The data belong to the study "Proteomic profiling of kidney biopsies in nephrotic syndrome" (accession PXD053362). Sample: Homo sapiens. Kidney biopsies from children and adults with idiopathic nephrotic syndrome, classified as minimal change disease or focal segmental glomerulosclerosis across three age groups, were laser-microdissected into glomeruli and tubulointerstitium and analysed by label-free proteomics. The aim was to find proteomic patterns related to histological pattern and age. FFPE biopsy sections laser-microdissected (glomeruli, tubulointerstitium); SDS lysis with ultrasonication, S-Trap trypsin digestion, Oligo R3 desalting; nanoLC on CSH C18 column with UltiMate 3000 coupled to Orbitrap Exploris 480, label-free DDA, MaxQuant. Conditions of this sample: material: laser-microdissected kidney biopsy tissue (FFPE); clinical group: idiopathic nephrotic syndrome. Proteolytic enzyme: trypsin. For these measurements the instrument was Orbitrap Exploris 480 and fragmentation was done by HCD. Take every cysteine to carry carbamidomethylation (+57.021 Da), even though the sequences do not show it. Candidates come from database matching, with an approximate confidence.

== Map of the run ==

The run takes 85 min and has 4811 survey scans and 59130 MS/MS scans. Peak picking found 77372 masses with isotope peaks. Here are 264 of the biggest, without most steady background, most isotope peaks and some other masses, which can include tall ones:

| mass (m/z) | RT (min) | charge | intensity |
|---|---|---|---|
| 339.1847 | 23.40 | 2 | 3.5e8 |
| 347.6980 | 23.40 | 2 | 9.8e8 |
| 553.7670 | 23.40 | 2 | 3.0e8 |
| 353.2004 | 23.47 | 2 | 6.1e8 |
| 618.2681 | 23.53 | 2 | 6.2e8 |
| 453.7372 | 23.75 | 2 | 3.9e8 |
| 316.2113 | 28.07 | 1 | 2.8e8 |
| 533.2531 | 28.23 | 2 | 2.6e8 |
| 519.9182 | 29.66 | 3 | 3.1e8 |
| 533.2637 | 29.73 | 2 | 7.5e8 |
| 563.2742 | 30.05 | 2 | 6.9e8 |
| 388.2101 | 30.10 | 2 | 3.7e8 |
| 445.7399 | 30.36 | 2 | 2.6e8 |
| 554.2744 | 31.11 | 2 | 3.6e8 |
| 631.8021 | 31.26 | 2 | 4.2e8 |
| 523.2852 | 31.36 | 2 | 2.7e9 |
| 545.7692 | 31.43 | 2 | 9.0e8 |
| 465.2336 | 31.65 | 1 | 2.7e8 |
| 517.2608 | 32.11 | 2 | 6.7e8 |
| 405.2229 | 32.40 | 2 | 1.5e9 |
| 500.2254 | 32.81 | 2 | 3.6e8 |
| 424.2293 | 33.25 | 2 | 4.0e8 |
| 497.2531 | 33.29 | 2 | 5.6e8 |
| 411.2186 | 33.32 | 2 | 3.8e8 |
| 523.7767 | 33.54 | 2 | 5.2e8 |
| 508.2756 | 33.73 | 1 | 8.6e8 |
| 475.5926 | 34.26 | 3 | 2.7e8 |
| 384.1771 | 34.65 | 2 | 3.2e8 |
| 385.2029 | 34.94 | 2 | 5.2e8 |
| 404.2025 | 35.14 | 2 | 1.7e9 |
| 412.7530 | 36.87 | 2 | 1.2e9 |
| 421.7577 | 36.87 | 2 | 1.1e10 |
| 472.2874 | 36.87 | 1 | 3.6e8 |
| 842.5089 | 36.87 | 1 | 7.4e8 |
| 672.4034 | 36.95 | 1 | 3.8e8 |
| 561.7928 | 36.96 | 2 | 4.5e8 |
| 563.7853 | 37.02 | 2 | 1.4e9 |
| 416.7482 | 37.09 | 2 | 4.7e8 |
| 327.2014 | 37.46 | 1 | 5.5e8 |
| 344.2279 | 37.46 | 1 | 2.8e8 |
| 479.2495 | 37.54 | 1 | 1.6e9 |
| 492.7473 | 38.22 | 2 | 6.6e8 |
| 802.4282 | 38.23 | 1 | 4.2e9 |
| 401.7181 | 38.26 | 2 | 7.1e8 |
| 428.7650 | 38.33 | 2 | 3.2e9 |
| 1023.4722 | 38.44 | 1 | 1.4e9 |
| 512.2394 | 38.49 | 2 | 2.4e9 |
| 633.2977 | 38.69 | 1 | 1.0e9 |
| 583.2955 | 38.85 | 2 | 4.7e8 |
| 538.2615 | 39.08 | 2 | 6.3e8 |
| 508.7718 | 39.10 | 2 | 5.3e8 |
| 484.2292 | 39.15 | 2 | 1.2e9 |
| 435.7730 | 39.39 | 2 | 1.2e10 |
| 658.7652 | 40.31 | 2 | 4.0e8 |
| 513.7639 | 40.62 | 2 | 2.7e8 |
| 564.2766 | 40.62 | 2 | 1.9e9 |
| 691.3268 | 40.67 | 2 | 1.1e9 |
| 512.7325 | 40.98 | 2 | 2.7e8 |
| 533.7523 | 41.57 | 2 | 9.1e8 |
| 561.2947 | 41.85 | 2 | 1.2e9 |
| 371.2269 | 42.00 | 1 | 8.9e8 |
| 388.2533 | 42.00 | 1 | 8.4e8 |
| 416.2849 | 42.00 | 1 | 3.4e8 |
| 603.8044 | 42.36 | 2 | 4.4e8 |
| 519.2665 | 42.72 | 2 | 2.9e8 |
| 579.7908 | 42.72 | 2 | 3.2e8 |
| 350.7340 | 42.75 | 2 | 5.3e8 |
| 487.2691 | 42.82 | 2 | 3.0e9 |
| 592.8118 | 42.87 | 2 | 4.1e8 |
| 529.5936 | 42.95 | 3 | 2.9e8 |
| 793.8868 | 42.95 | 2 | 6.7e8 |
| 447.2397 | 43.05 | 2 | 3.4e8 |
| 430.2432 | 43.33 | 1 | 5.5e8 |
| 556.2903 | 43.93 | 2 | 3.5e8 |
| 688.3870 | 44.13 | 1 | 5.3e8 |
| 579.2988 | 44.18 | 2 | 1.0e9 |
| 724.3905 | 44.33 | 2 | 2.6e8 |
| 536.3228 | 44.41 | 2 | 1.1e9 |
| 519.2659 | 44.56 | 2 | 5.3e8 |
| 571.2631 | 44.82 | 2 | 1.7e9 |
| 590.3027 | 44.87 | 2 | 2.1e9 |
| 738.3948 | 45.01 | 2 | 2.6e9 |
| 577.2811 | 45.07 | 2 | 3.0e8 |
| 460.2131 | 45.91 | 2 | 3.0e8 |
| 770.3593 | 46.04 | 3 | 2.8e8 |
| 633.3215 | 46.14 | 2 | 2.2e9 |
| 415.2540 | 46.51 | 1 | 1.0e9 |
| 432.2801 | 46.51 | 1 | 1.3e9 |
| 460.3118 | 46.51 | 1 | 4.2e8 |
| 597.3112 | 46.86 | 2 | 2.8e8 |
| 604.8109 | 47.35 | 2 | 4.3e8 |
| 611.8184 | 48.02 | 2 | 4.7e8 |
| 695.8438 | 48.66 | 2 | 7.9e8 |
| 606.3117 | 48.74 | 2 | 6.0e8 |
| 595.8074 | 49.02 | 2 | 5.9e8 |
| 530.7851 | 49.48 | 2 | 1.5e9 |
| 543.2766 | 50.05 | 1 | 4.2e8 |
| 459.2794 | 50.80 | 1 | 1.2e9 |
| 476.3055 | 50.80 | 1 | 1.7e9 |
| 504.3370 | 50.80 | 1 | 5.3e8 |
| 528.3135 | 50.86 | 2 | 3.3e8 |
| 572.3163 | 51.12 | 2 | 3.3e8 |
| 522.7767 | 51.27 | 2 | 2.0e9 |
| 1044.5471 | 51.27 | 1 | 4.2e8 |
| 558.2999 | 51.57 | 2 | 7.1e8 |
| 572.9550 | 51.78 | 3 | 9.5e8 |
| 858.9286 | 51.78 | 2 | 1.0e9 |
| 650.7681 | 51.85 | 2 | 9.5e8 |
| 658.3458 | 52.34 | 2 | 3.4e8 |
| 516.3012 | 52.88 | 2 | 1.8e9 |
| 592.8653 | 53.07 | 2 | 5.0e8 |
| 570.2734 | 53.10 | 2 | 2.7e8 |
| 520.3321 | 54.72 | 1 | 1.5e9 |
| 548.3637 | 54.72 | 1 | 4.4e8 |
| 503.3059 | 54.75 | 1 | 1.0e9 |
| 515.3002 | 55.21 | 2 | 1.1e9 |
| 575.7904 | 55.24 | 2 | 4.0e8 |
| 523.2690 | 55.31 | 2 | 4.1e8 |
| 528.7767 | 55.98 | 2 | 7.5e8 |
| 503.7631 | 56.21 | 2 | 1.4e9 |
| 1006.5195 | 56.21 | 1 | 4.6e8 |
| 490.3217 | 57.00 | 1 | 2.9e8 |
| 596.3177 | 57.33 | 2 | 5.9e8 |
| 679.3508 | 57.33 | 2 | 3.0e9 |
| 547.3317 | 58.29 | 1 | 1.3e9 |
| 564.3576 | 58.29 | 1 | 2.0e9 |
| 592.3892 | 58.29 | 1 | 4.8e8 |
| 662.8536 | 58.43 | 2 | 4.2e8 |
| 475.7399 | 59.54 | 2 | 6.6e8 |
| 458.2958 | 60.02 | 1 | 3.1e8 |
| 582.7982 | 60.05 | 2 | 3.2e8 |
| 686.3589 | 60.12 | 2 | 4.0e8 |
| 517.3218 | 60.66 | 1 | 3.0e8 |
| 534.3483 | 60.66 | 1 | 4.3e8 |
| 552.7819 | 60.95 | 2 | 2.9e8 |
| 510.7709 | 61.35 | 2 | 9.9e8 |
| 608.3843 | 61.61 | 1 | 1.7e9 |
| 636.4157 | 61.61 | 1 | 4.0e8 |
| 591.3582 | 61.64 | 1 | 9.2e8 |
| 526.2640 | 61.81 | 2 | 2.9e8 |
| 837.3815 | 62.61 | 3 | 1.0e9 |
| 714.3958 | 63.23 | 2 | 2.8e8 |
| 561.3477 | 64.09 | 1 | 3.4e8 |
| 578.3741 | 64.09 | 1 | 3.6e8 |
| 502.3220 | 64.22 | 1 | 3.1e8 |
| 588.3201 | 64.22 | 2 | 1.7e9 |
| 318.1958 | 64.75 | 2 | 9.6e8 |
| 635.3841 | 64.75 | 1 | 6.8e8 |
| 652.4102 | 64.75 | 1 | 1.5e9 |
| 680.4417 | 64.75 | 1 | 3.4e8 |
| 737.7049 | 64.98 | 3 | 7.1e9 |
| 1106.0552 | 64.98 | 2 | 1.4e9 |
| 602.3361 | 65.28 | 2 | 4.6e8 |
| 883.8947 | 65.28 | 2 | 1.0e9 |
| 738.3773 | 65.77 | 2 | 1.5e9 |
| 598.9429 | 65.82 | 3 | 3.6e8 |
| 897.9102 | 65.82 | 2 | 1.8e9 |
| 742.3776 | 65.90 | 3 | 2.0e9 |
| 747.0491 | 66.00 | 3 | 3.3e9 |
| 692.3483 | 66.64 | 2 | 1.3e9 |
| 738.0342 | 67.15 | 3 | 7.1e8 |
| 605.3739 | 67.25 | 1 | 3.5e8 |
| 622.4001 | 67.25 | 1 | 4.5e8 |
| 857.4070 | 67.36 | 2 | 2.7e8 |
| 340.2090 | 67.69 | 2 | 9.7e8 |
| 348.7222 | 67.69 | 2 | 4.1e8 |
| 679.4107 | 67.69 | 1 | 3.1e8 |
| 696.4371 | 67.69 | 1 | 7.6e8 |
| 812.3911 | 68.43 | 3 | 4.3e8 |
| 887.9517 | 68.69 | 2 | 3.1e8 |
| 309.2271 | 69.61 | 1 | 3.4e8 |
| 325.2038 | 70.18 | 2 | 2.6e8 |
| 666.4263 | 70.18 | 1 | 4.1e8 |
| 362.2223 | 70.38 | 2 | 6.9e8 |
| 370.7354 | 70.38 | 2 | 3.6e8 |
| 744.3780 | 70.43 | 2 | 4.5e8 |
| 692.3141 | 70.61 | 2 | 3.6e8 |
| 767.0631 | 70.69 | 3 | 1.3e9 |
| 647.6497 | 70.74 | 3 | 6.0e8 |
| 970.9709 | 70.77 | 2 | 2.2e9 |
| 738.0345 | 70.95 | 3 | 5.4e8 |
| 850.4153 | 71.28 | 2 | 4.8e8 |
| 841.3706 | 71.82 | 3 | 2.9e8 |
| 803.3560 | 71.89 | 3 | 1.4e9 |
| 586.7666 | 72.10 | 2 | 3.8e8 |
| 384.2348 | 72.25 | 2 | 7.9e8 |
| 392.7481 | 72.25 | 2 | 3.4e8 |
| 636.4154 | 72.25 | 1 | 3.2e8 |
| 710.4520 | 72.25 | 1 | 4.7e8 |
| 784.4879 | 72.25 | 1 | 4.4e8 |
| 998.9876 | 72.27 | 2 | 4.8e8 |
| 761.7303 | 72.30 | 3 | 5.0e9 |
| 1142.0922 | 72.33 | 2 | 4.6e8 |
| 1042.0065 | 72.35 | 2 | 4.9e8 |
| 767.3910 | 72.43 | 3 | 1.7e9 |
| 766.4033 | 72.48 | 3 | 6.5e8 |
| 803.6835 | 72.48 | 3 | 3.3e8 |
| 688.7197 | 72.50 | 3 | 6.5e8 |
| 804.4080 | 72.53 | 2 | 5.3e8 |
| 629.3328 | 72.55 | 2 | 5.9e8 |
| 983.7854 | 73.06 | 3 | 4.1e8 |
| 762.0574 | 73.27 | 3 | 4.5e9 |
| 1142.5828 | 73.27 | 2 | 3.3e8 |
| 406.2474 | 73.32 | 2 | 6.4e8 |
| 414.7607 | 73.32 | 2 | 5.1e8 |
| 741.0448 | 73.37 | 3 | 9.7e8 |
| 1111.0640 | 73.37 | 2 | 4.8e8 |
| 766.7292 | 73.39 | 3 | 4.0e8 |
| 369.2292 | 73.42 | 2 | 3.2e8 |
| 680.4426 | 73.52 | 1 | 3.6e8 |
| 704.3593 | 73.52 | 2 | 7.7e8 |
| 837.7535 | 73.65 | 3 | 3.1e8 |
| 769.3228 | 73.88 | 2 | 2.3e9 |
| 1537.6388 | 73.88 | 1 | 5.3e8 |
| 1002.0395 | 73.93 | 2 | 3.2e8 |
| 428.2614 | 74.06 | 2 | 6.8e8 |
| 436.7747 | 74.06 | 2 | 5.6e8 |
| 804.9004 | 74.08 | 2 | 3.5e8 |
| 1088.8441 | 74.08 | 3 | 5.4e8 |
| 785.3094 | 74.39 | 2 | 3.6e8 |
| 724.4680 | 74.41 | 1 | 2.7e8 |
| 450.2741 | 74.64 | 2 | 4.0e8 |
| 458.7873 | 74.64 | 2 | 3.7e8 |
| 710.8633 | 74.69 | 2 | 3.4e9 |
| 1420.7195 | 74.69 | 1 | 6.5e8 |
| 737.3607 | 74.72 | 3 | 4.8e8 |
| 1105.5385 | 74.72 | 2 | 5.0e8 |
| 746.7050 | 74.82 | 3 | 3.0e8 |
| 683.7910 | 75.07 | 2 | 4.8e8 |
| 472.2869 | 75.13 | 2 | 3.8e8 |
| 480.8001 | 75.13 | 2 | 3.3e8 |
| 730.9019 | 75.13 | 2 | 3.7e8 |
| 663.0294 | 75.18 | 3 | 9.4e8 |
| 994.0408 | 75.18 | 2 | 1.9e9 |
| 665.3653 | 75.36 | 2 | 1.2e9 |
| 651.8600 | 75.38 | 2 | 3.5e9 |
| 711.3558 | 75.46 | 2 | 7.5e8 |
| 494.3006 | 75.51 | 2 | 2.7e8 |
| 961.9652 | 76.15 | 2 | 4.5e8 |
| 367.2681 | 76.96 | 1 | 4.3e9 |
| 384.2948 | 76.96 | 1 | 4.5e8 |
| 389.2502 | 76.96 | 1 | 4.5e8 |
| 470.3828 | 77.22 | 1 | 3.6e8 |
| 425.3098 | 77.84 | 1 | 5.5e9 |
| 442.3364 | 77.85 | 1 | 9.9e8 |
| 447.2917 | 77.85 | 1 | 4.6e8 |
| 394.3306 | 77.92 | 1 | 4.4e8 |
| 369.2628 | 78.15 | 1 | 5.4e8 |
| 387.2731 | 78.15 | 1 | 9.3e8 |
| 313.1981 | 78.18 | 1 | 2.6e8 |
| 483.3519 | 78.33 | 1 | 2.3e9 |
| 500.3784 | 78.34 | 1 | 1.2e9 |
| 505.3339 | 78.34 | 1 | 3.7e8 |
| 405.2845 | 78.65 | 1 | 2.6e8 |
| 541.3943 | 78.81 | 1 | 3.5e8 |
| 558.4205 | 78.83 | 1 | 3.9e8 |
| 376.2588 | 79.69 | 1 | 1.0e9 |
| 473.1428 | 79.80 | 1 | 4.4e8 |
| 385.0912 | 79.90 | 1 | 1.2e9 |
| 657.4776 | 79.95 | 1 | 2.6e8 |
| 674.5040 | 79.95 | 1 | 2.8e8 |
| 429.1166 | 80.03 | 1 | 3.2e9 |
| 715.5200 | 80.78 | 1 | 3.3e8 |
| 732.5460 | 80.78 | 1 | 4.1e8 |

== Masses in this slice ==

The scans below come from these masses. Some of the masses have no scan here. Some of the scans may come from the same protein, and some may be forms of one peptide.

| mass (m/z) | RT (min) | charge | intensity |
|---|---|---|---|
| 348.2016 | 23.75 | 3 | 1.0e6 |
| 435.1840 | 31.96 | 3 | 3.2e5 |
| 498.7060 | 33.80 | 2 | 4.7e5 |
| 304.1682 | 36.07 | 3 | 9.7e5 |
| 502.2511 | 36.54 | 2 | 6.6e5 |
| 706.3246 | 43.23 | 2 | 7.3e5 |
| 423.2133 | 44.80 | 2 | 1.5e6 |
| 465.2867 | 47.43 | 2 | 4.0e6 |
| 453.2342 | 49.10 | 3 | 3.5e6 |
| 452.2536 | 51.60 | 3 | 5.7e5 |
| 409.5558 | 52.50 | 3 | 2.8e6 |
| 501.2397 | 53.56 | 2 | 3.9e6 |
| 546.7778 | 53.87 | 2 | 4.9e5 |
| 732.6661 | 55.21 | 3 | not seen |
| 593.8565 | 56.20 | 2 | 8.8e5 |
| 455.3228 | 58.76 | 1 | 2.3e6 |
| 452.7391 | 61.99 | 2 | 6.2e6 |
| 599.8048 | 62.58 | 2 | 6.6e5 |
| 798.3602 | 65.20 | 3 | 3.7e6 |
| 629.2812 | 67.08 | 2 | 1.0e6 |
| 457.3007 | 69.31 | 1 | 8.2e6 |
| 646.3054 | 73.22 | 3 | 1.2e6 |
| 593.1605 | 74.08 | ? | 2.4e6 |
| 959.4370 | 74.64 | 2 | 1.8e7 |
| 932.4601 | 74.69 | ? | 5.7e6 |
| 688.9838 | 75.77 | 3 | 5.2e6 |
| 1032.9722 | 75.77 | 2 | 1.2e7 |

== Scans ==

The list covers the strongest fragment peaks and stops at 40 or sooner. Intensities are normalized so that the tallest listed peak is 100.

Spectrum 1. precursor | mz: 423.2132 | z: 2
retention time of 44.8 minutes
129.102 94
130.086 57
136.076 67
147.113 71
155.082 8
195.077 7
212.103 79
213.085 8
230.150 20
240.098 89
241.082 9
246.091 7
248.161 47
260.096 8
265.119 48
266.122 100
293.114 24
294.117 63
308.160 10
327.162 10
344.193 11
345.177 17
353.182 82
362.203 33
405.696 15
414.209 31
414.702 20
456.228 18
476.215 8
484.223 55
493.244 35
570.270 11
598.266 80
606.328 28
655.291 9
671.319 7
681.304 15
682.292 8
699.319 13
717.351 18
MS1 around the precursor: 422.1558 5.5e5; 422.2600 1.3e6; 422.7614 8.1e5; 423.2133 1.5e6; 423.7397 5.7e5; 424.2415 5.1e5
Sequence: QE[Dehydrated]LVSCK (90%)
Source protein: Protein SPMIP1 (SPMIP1, A0A1B0GUX0)
Labelled peaks: y1 (147.113), y4 (493.244), y5 (606.328), b2 (240.098), b3 (353.182), b6 (699.319), y1-H2O (129.102), y1-NH3 (130.086), y4-NH3 (476.215), b6-H2O (681.304), b6-NH3 (682.292), a2 (212.103), a6 (671.319), parent-H2O++ (414.209), parent-NH3++ (414.702)

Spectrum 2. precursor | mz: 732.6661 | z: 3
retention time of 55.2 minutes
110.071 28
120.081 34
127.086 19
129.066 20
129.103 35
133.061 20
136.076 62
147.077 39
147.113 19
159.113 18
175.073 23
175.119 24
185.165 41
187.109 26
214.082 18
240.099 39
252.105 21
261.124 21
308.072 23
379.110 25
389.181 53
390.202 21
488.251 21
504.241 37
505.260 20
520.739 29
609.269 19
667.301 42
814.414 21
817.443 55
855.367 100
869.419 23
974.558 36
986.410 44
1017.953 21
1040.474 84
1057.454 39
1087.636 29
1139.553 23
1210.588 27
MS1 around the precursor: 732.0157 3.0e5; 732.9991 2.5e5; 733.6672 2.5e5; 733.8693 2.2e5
Sequence: LVHNFEEGGGVAMGMYNQDK (90%)
Source protein: Isocitrate dehydrogenase [NADP] cytoplasmic (IDH1, O75874)
Labelled peaks: y1 (147.113), y3 (390.202), y4 (504.241), y5 (667.301), y7 (855.367), y8 (986.410), y9 (1057.454), b7 (869.419), b10 (1040.474), b10++ (520.739), b11 (1139.553), b12 (1210.588), y1-H2O (129.103), a2 (185.165), immonium H (110.071), immonium F (120.081), immonium Y (136.076)

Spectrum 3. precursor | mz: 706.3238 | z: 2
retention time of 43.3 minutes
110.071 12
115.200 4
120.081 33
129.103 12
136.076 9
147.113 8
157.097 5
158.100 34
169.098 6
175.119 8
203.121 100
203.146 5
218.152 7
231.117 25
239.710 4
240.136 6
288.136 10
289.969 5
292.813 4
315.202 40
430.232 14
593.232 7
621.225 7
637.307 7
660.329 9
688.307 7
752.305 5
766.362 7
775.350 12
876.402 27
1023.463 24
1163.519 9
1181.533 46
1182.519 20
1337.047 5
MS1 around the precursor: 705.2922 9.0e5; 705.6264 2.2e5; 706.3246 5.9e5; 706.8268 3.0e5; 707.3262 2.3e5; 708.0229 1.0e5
Sequence: MVGTFTDTEDPAK (99%)
Source protein: Retinol-binding protein 4 (RBP4, P02753)
Labelled peaks: y1 (147.113), y2 (218.152), y3 (315.202), y4 (430.232), y6 (660.329), y7 (775.350), y8 (876.402), y9 (1023.463), y11 (1181.533), b2 (231.117), b3 (288.136), b6 (637.307), y1-H2O (129.103), y11-H2O (1163.519), a2 (203.121), int(VG) (157.097), int(PA) (169.098), immonium F (120.081)

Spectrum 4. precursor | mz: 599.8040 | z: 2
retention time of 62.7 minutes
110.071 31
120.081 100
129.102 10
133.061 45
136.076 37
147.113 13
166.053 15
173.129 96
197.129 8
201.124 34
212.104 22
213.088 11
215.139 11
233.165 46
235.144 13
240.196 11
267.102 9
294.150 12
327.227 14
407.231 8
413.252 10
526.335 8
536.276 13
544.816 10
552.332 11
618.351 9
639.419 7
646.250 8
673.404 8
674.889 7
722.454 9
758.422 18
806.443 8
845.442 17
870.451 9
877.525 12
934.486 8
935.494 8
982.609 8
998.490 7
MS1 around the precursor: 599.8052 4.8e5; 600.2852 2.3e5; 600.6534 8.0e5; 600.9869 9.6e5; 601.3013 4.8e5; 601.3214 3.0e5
Sequence: SLESFVELM[Oxidation]K (99%)
Source protein: Keratin, type II cytoskeletal 80 (KRT80, Q6KB66) (or a close relative), a common contaminant
Labelled peaks: y1 (147.113), y2 (294.150), y3 (407.231), y4 (536.276), y8 (998.490), b2 (201.124), y1-H2O (129.102), y8-CH4SO (934.486), a2 (173.129), immonium F (120.081), y8-CH4SO M+1 (935.494)

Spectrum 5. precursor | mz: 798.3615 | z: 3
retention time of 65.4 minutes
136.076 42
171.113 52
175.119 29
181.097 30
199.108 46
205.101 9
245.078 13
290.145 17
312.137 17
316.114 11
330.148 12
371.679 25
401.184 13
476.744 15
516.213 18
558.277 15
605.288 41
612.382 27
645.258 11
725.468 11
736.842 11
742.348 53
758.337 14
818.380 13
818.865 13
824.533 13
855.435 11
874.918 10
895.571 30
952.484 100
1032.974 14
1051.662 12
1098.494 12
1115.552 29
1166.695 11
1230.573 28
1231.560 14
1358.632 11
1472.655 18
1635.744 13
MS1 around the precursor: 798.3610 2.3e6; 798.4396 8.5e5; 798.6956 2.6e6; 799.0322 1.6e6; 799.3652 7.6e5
Sequence: PTMADELYNQDYPIHSVEDR (99%)
Source protein: Glycine amidinotransferase, mitochondrial (GATM, P50440)
Labelled peaks: y1 (175.119), y2 (290.145), y5 (605.288), y6 (742.348), y6++ (371.679), y7 (855.435), y8 (952.484), y8++ (476.744), y9 (1115.552), y9++ (558.277), y10 (1230.573), y11 (1358.632), y12++ (736.842), y13 (1635.744), y13++ (818.380), y14++ (874.918), b2 (199.108), b3 (330.148), b4 (401.184), b5 (516.213), b6 (645.258), b7 (758.337), b2-H2O (181.097), b3-H2O (312.137), a2 (171.113), int(DE) (245.078), int(ADE) (316.114), immonium Y (136.076)

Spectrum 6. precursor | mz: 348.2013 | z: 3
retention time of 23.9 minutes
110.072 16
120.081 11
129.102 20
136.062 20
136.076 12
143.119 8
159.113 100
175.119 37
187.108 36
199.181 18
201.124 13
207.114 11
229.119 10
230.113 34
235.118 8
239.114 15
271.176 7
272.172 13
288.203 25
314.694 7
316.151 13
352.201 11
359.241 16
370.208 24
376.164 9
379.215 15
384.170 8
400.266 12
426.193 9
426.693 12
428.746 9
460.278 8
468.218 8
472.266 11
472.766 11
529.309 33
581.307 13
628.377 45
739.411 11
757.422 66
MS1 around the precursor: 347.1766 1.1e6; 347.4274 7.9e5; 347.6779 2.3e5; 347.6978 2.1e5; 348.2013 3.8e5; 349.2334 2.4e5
Sequence: VSVEVEKPR (99%)
Source protein: Ketohexokinase (KHK, P50053)
Labelled peaks: y1 (175.119), y2 (272.172), y3 (400.266), y4 (529.309), y5 (628.377), y5++ (314.694), y6 (757.422), y6++ (379.215), y7++ (428.746), y8++ (472.266), b2 (187.108), y6-H2O (739.411), y6-H2O++ (370.208), a2 (159.113), int(VE-CO) (201.124), int(VE) (229.119), int(SVE) (316.151), y8++ M+1 (472.766)

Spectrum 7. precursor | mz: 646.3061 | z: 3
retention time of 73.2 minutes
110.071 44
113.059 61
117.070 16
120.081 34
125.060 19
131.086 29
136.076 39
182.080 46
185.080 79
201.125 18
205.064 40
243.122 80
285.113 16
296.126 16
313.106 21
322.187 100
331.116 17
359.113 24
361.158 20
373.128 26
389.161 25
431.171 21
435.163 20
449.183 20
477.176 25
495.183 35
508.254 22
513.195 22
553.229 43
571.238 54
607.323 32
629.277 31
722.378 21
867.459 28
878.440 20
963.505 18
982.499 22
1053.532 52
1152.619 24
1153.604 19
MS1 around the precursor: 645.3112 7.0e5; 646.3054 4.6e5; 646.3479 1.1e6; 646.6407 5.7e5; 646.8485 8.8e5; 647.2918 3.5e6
Sequence: M[Oxidation]GSMAPGHVADFLVADFR (65%); MGSM[Oxidation]APGHVADFLVADFR (25%); MGSMAP[Oxidation]GHVADFLVADFR (5%)
The peaks do not settle the modification site.
Source protein: Ketohexokinase (KHK, P50053)
Labelled peaks (top candidate): y2 (322.187), y4 (508.254), y5 (607.323), y7 (867.459), y8 (982.499), y9 (1053.532), y10 (1152.619), y13++ (722.378), b2 (205.064), immonium H (110.071), immonium F (120.081)

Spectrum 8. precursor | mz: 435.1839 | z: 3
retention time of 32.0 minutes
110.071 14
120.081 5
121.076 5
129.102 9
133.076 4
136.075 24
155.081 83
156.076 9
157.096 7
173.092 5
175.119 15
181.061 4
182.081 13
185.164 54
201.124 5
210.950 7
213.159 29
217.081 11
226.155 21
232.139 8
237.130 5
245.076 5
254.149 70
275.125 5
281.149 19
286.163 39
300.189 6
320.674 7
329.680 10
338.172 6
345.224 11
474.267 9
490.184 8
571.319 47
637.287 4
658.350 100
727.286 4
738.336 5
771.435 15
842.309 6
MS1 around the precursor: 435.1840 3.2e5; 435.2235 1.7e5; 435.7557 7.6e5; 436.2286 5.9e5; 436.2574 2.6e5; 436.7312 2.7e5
Sequence: DEGTYTCALHH (70%); none of these (30%)
Source protein: Thy-1 membrane glycoprotein (THY1, P04216), if the peptide is right
Labelled peaks: y1 (156.076), y5 (637.287), y6 (738.336), b2 (245.076), y2-H2O (275.125), a2 (217.081), immonium H (110.071), immonium Y (136.075)

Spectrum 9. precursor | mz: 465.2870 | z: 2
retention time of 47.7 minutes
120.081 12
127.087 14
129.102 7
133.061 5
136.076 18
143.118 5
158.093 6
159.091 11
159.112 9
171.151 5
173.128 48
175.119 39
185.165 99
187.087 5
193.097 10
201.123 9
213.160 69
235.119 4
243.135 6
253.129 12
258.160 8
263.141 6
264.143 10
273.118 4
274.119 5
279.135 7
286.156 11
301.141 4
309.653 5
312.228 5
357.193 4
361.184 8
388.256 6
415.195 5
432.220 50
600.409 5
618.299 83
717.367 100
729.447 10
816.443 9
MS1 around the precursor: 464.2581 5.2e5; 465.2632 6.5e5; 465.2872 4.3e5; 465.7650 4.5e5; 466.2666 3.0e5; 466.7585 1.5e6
Sequence: VTELGLAVK (25%); SLEIRRR (15%); none of these (60%)
The evidence is split between these peptides.
Labelled peaks (top candidate): y6 (600.409), y7 (729.447), b2 (201.123), y1-H2O (129.102), a2 (173.128)

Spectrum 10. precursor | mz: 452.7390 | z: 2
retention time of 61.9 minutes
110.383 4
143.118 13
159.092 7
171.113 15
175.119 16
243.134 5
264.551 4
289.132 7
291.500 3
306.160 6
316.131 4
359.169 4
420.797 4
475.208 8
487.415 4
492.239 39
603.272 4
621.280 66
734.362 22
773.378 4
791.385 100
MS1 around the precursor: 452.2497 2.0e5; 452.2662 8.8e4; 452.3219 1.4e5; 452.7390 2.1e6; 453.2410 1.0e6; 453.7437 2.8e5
Sequence: LGIEWMR (99%)
Source protein: Glycine amidinotransferase, mitochondrial (GATM, P50440)
Labelled peaks: y1 (175.119), y2 (306.160), y3 (492.239), y4 (621.280), y5 (734.362), y6 (791.385), b2 (171.113), y2-NH3 (289.132), y3-NH3 (475.208), y4-H2O (603.272), y5-NH3++ (359.169), y6-H2O (773.378), a2 (143.118), int(IE) (243.134), int(EW) (316.131), immonium W (159.092)

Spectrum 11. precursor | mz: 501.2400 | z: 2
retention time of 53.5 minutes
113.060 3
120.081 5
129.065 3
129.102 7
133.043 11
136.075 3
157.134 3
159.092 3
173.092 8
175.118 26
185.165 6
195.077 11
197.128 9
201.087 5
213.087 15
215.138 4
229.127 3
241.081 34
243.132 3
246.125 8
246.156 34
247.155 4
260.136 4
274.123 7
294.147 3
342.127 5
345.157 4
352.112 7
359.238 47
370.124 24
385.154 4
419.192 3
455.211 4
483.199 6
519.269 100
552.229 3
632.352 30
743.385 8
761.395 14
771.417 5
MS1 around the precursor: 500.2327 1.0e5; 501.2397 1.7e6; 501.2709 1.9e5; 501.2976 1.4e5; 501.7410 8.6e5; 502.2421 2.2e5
Sequence: [Gln->pyro-Glu]-QEELCLAR (99%)
Source protein: Retinol-binding protein 4 (RBP4, P02753)
Labelled peaks: y1 (175.118), y2 (246.156), y3 (359.238), y4 (519.269), y4++ (260.136), y5 (632.352), y6 (761.395), b2 (241.081), b3 (370.124), y2-NH3 (229.127), y6-H2O (743.385), b3-H2O (352.112), a2 (213.087), a3 (342.127), int(EL-CO) (215.138), int(EL) (243.132), int(LC-CO) (246.125), int(LC) (274.123), int(CLA) (345.157), immonium C(cam) (133.043)

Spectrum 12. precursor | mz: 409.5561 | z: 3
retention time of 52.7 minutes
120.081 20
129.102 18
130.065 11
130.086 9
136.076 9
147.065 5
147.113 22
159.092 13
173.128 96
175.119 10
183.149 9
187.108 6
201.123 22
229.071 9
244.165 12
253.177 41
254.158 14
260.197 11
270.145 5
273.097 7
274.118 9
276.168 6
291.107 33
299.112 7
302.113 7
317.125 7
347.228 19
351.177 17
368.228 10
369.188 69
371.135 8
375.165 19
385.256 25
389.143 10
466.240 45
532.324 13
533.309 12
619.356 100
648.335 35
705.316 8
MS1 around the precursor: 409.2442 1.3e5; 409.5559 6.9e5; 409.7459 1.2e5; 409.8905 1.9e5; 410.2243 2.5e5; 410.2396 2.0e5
Sequence: RPDPIDWSLK (99%)
Source protein: Glycine amidinotransferase, mitochondrial (GATM, P50440)
Labelled peaks: y1 (147.113), y2 (260.197), y3 (347.228), y4 (533.309), y5 (648.335), b2 (254.158), b3 (369.188), b4 (466.240), y1-H2O (129.102), y1-NH3 (130.086), b3-H2O (351.177), int(DWS-H2O) (371.135), int(DWS) (389.143), immonium W (159.092)

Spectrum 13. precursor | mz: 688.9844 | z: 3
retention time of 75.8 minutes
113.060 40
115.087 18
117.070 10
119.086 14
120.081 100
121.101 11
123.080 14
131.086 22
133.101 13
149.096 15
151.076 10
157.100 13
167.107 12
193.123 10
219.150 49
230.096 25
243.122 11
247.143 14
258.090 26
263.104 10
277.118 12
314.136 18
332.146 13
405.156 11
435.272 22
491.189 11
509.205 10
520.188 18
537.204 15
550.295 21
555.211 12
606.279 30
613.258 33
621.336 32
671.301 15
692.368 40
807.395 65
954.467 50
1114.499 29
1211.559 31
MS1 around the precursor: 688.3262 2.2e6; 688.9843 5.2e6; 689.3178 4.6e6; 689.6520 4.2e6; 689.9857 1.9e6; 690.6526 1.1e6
Sequence: FVTTEFEPCFDAADFIR (99%)
Source protein: Glycine amidinotransferase, mitochondrial (GATM, P50440)
Labelled peaks: y3 (435.272), y4 (550.295), y5 (621.336), y6 (692.368), y7 (807.395), y8 (954.467), y9 (1114.499), y10 (1211.559), y10++ (606.279), b2 (247.143), a2 (219.150), int(PC-CO) (230.096), int(PC) (258.090), int(FD) (263.104), int(EF) (277.118), int(TTE-H2O) (314.136), int(TTE) (332.146), int(PCF) (405.156), int(PCFD) (520.188), immonium F (120.081)

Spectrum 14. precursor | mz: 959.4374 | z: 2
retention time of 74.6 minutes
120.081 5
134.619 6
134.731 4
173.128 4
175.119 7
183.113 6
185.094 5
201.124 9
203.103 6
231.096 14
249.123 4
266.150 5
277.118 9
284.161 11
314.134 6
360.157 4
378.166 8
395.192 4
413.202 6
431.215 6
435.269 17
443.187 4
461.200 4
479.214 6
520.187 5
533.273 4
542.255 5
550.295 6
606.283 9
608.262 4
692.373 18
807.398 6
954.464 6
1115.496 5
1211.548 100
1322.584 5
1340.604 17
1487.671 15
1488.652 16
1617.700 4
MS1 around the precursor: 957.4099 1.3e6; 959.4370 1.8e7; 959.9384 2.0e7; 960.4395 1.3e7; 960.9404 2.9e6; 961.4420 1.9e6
Against scan 13, the neutral mass is about 147.07 Da lighter. The peaks in common include that scan's y3, y4, y6, y7, y8, y10 and y10++.
Sequence: VTTEFEPCFDAADFIR (99%)
Source protein: Glycine amidinotransferase, mitochondrial (GATM, P50440)
Labelled peaks: y1 (175.119), y3 (435.269), y4 (550.295), y6 (692.373), y7 (807.398), y8 (954.464), y10 (1211.548), y10++ (606.283), y11 (1340.604), y12 (1487.671), b2 (201.124), b4 (431.215), y4-NH3 (533.273), y11-H2O (1322.584), b2-H2O (183.113), b3-H2O (284.161), b4-H2O (413.202), a2 (173.128), int(TT-H2O) (185.094), int(TT) (203.103), int(TE) (231.096), int(EF-CO) (249.123), int(EF) (277.118), int(TEF-H2O) (360.157), int(TEF) (378.166), int(TTEF) (479.214), int(PCFD) (520.187), immonium F (120.081)

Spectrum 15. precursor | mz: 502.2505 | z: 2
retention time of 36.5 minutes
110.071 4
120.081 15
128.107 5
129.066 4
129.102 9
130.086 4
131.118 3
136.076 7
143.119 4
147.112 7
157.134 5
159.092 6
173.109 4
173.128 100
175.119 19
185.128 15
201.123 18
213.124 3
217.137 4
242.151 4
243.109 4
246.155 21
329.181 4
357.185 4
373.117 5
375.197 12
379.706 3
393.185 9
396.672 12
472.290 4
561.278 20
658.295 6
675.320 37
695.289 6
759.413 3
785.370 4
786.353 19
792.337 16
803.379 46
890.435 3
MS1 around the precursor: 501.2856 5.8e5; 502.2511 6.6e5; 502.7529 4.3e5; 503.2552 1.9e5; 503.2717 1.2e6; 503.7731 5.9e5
Sequence: SLQNWEAR (99%)
Source protein: Glutathione synthetase (GSS, P48637)
Labelled peaks: y1 (175.119), y2 (246.155), y3 (375.197), y4 (561.278), y5 (675.320), y6 (803.379), b2 (201.123), b3 (329.181), y3-H2O (357.185), y5-NH3 (658.295), y6-H2O (785.370), y6-NH3 (786.353), y6-H2O++ (393.185), a2 (173.128), int(LQ) (242.151), int(QN) (243.109), immonium W (159.092)

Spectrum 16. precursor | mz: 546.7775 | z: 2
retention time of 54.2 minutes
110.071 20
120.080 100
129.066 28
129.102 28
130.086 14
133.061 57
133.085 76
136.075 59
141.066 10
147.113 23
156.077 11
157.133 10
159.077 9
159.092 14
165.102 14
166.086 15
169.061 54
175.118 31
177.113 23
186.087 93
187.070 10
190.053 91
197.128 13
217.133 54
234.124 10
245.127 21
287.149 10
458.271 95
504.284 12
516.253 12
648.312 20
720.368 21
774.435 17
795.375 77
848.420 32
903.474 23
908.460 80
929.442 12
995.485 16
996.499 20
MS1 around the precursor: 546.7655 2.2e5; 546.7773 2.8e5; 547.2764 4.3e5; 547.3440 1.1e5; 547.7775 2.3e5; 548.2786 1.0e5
Sequence: PFQFDPSVR (99%)
Source protein: Extracellular matrix organizing protein FRAS1 (FRAS1, Q86XX4)
Labelled peaks: y1 (175.118), y4 (458.271), y5++ (287.149), y6 (720.368), y7 (848.420), y8 (995.485), b2 (245.127), a2 (217.133), immonium F (120.080)

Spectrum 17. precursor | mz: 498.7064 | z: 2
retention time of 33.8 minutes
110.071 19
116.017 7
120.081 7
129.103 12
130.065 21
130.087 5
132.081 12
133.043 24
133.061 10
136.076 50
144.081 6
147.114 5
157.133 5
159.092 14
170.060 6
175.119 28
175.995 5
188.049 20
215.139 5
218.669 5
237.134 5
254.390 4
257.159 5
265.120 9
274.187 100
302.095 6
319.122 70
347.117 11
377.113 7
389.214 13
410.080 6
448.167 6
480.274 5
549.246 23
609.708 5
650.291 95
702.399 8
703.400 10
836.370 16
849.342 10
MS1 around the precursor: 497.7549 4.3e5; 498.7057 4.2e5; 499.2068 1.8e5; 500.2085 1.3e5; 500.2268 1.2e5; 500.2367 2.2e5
Sequence: CWTCDVR (99%)
Source protein: Glycine amidinotransferase, mitochondrial (GATM, P50440)
Labelled peaks: y1 (175.119), y2 (274.187), y3 (389.214), y4 (549.246), y5 (650.291), y6 (836.370), b2 (347.117), b3 (448.167), y2-NH3 (257.159), a1 (133.043), a2 (319.122), int(TCD) (377.113), immonium W (159.092)

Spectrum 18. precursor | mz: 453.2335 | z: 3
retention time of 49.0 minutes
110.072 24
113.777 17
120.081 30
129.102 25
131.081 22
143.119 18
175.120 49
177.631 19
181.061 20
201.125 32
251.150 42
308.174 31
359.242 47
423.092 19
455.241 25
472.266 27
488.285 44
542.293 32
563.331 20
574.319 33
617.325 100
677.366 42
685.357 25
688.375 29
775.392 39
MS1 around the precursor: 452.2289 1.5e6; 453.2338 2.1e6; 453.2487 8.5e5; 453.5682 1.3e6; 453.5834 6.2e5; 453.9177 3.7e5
Sequence: HLGFQSAEEALR (99%)
Source protein: Ketohexokinase (KHK, P50053)
Labelled peaks: y1 (175.120), y3 (359.242), y4 (488.285), y5 (617.325), y6 (688.375), y7 (775.392), b2 (251.150), b3 (308.174), b4 (455.241), immonium H (110.072), immonium F (120.081)

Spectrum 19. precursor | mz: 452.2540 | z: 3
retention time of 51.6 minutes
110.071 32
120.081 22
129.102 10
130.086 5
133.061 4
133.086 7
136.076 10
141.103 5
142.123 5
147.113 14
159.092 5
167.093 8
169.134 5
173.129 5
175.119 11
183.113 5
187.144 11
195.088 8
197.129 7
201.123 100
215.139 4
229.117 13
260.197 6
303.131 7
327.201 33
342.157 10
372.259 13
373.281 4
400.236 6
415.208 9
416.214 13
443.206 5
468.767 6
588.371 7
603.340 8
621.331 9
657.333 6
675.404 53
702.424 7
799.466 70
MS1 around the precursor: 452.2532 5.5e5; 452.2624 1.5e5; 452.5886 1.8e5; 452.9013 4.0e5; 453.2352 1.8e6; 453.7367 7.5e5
Sequence: ITFGHPVVESLR (99%)
Source protein: Ribulose-phosphate 3-epimerase (RPE, Q96AT9) (or a close relative)
Labelled peaks: y1 (175.119), y5 (603.340), y6 (702.424), y7 (799.466), y7++ (400.236), y8++ (468.767), y11++ (621.331), b2 (215.139), b2-H2O (197.129), a2 (187.144), int(FGH) (342.157), int(TFGH) (443.206), immonium H (110.071), immonium F (120.081)

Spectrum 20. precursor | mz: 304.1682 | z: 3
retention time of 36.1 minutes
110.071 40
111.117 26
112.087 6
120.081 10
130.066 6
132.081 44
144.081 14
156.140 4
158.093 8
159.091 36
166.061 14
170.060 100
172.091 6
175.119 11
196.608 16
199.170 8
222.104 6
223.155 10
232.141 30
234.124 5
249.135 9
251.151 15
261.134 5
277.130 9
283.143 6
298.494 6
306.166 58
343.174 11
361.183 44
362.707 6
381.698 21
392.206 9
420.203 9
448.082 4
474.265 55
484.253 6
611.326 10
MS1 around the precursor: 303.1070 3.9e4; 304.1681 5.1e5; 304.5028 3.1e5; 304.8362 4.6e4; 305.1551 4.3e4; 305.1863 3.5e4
Sequence: WIHIEGR (99%)
Source protein: Ketohexokinase (KHK, P50053)
Labelled peaks: y1 (175.119), y2 (232.141), y3 (361.183), y4 (474.265), y5 (611.326), y5++ (306.166), y6++ (362.707), y1-NH3 (158.093), y3-H2O (343.174), y3-H2O++ (172.091), parent-NH3+++ (298.494), int(IH-CO) (223.155), int(IH) (251.151), immonium H (110.071), immonium R-NH3 (112.087), immonium W (159.091)

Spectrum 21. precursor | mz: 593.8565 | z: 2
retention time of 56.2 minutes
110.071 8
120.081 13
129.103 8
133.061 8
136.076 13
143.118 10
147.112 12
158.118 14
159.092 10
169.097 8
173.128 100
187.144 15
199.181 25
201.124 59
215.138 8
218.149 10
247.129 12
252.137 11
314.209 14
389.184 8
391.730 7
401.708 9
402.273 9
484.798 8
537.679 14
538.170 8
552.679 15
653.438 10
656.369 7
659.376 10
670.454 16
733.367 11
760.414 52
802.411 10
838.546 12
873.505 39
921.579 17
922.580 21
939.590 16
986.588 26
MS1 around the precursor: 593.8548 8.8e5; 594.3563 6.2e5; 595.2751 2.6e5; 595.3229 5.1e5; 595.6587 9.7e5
Sequence: SILLTEQALAK (99%)
Source protein: Extracellular glycoprotein lacritin (LACRT, Q9GZZ8)
Labelled peaks: y1 (147.112), y2 (218.149), y4 (402.273), y6 (659.376), y7 (760.414), y8 (873.505), y9 (986.588), b2 (201.124), b3 (314.209), y1-H2O (129.103), y9-H2O++ (484.798), a2 (173.128), int(LT-CO) (187.144), int(LT) (215.138)

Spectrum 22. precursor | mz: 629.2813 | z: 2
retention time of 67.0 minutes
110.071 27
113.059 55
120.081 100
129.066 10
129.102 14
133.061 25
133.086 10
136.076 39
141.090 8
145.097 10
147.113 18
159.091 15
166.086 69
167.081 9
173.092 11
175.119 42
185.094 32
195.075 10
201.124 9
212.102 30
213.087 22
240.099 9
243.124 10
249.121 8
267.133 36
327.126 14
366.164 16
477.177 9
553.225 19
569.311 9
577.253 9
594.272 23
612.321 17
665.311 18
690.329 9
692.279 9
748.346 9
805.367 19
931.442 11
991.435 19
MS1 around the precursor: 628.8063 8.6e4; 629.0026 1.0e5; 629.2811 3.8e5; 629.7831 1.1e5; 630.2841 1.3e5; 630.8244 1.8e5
Sequence: DPNPMHIDATF (99%)
Source protein: Glycine amidinotransferase, mitochondrial (GATM, P50440)
Labelled peaks: y1 (166.086), y2 (267.133), y8 (931.442), b2 (213.087), b3 (327.126), b6 (692.279), b7 (805.367), b9 (991.435), y2-H2O (249.121), b2-H2O (195.075), a2 (185.094), int(AT-CO) (145.097), int(AT) (173.092), int(PN) (212.102), int(PNPMH) (577.253), int(PMHID) (594.272), int(PMHIDA) (665.311), immonium H (110.071), immonium F (120.081)

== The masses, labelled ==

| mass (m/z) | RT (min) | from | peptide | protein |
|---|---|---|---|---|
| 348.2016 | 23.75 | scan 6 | VSVEVEKPR | KHK |
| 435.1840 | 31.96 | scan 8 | DEGTYTCALHH (uncertain) | THY1, if the peptide is right |
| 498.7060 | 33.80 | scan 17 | CWTCDVR | GATM |
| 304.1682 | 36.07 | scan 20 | WIHIEGR | KHK |
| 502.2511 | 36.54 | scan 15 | SLQNWEAR | GSS |
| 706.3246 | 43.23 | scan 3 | MVGTFTDTEDPAK | RBP4 |
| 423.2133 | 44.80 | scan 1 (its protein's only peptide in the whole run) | QE[Dehydrated]LVSCK | SPMIP1 (rests on one peptide) |
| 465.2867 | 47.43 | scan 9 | VTELGLAVK (only a guess) | - |
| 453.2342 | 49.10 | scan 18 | HLGFQSAEEALR | KHK |
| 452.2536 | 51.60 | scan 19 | ITFGHPVVESLR | RPE (or a close relative) |
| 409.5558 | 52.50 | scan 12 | RPDPIDWSLK | GATM |
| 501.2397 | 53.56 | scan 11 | [Gln->pyro-Glu]-QEELCLAR | RBP4 |
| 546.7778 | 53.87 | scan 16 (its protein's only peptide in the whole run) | PFQFDPSVR | FRAS1 (rests on one peptide) |
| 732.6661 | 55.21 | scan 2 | LVHNFEEGGGVAMGMYNQDK | IDH1 |
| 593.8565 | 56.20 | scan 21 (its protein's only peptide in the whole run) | SILLTEQALAK | LACRT (rests on one peptide) |
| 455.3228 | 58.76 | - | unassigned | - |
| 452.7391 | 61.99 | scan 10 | LGIEWMR | GATM |
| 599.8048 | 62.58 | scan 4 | SLESFVELM[Oxidation]K | KRT80 (or a close relative), a contaminant |
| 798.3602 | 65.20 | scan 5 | PTMADELYNQDYPIHSVEDR | GATM |
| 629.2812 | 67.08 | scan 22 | DPNPMHIDATF | GATM |
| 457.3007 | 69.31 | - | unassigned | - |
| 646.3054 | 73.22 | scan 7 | M[Oxidation]GSMAPGHVADFLVADFR (site uncertain) | KHK |
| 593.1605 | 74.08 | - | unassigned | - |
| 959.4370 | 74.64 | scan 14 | VTTEFEPCFDAADFIR | GATM |
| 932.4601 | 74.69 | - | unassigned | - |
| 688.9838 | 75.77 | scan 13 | FVTTEFEPCFDAADFIR | GATM |
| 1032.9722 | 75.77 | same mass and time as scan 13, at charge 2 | FVTTEFEPCFDAADFIR | GATM |

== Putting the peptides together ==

- Scans 3 and 11: 2 peptides of Retinol-binding protein 4 (RBP4, P02753). These scans cover residues 91-103 and 174-181 of its 201 residues.
- Scans 5, 10, 12, 13, 14, 17 and 22: 7 peptides of Glycine amidinotransferase, mitochondrial (GATM, P50440). These scans cover residues 143-152, 216-235, 244-260, 276-282, 298-308 and 407-413 of its 423 residues.
- Scans 6, 7, 18 and 20: 4 peptides of Ketohexokinase (KHK, P50053). These scans cover residues 60-77, 135-141, 168-176 and 198-209 of its 298 residues.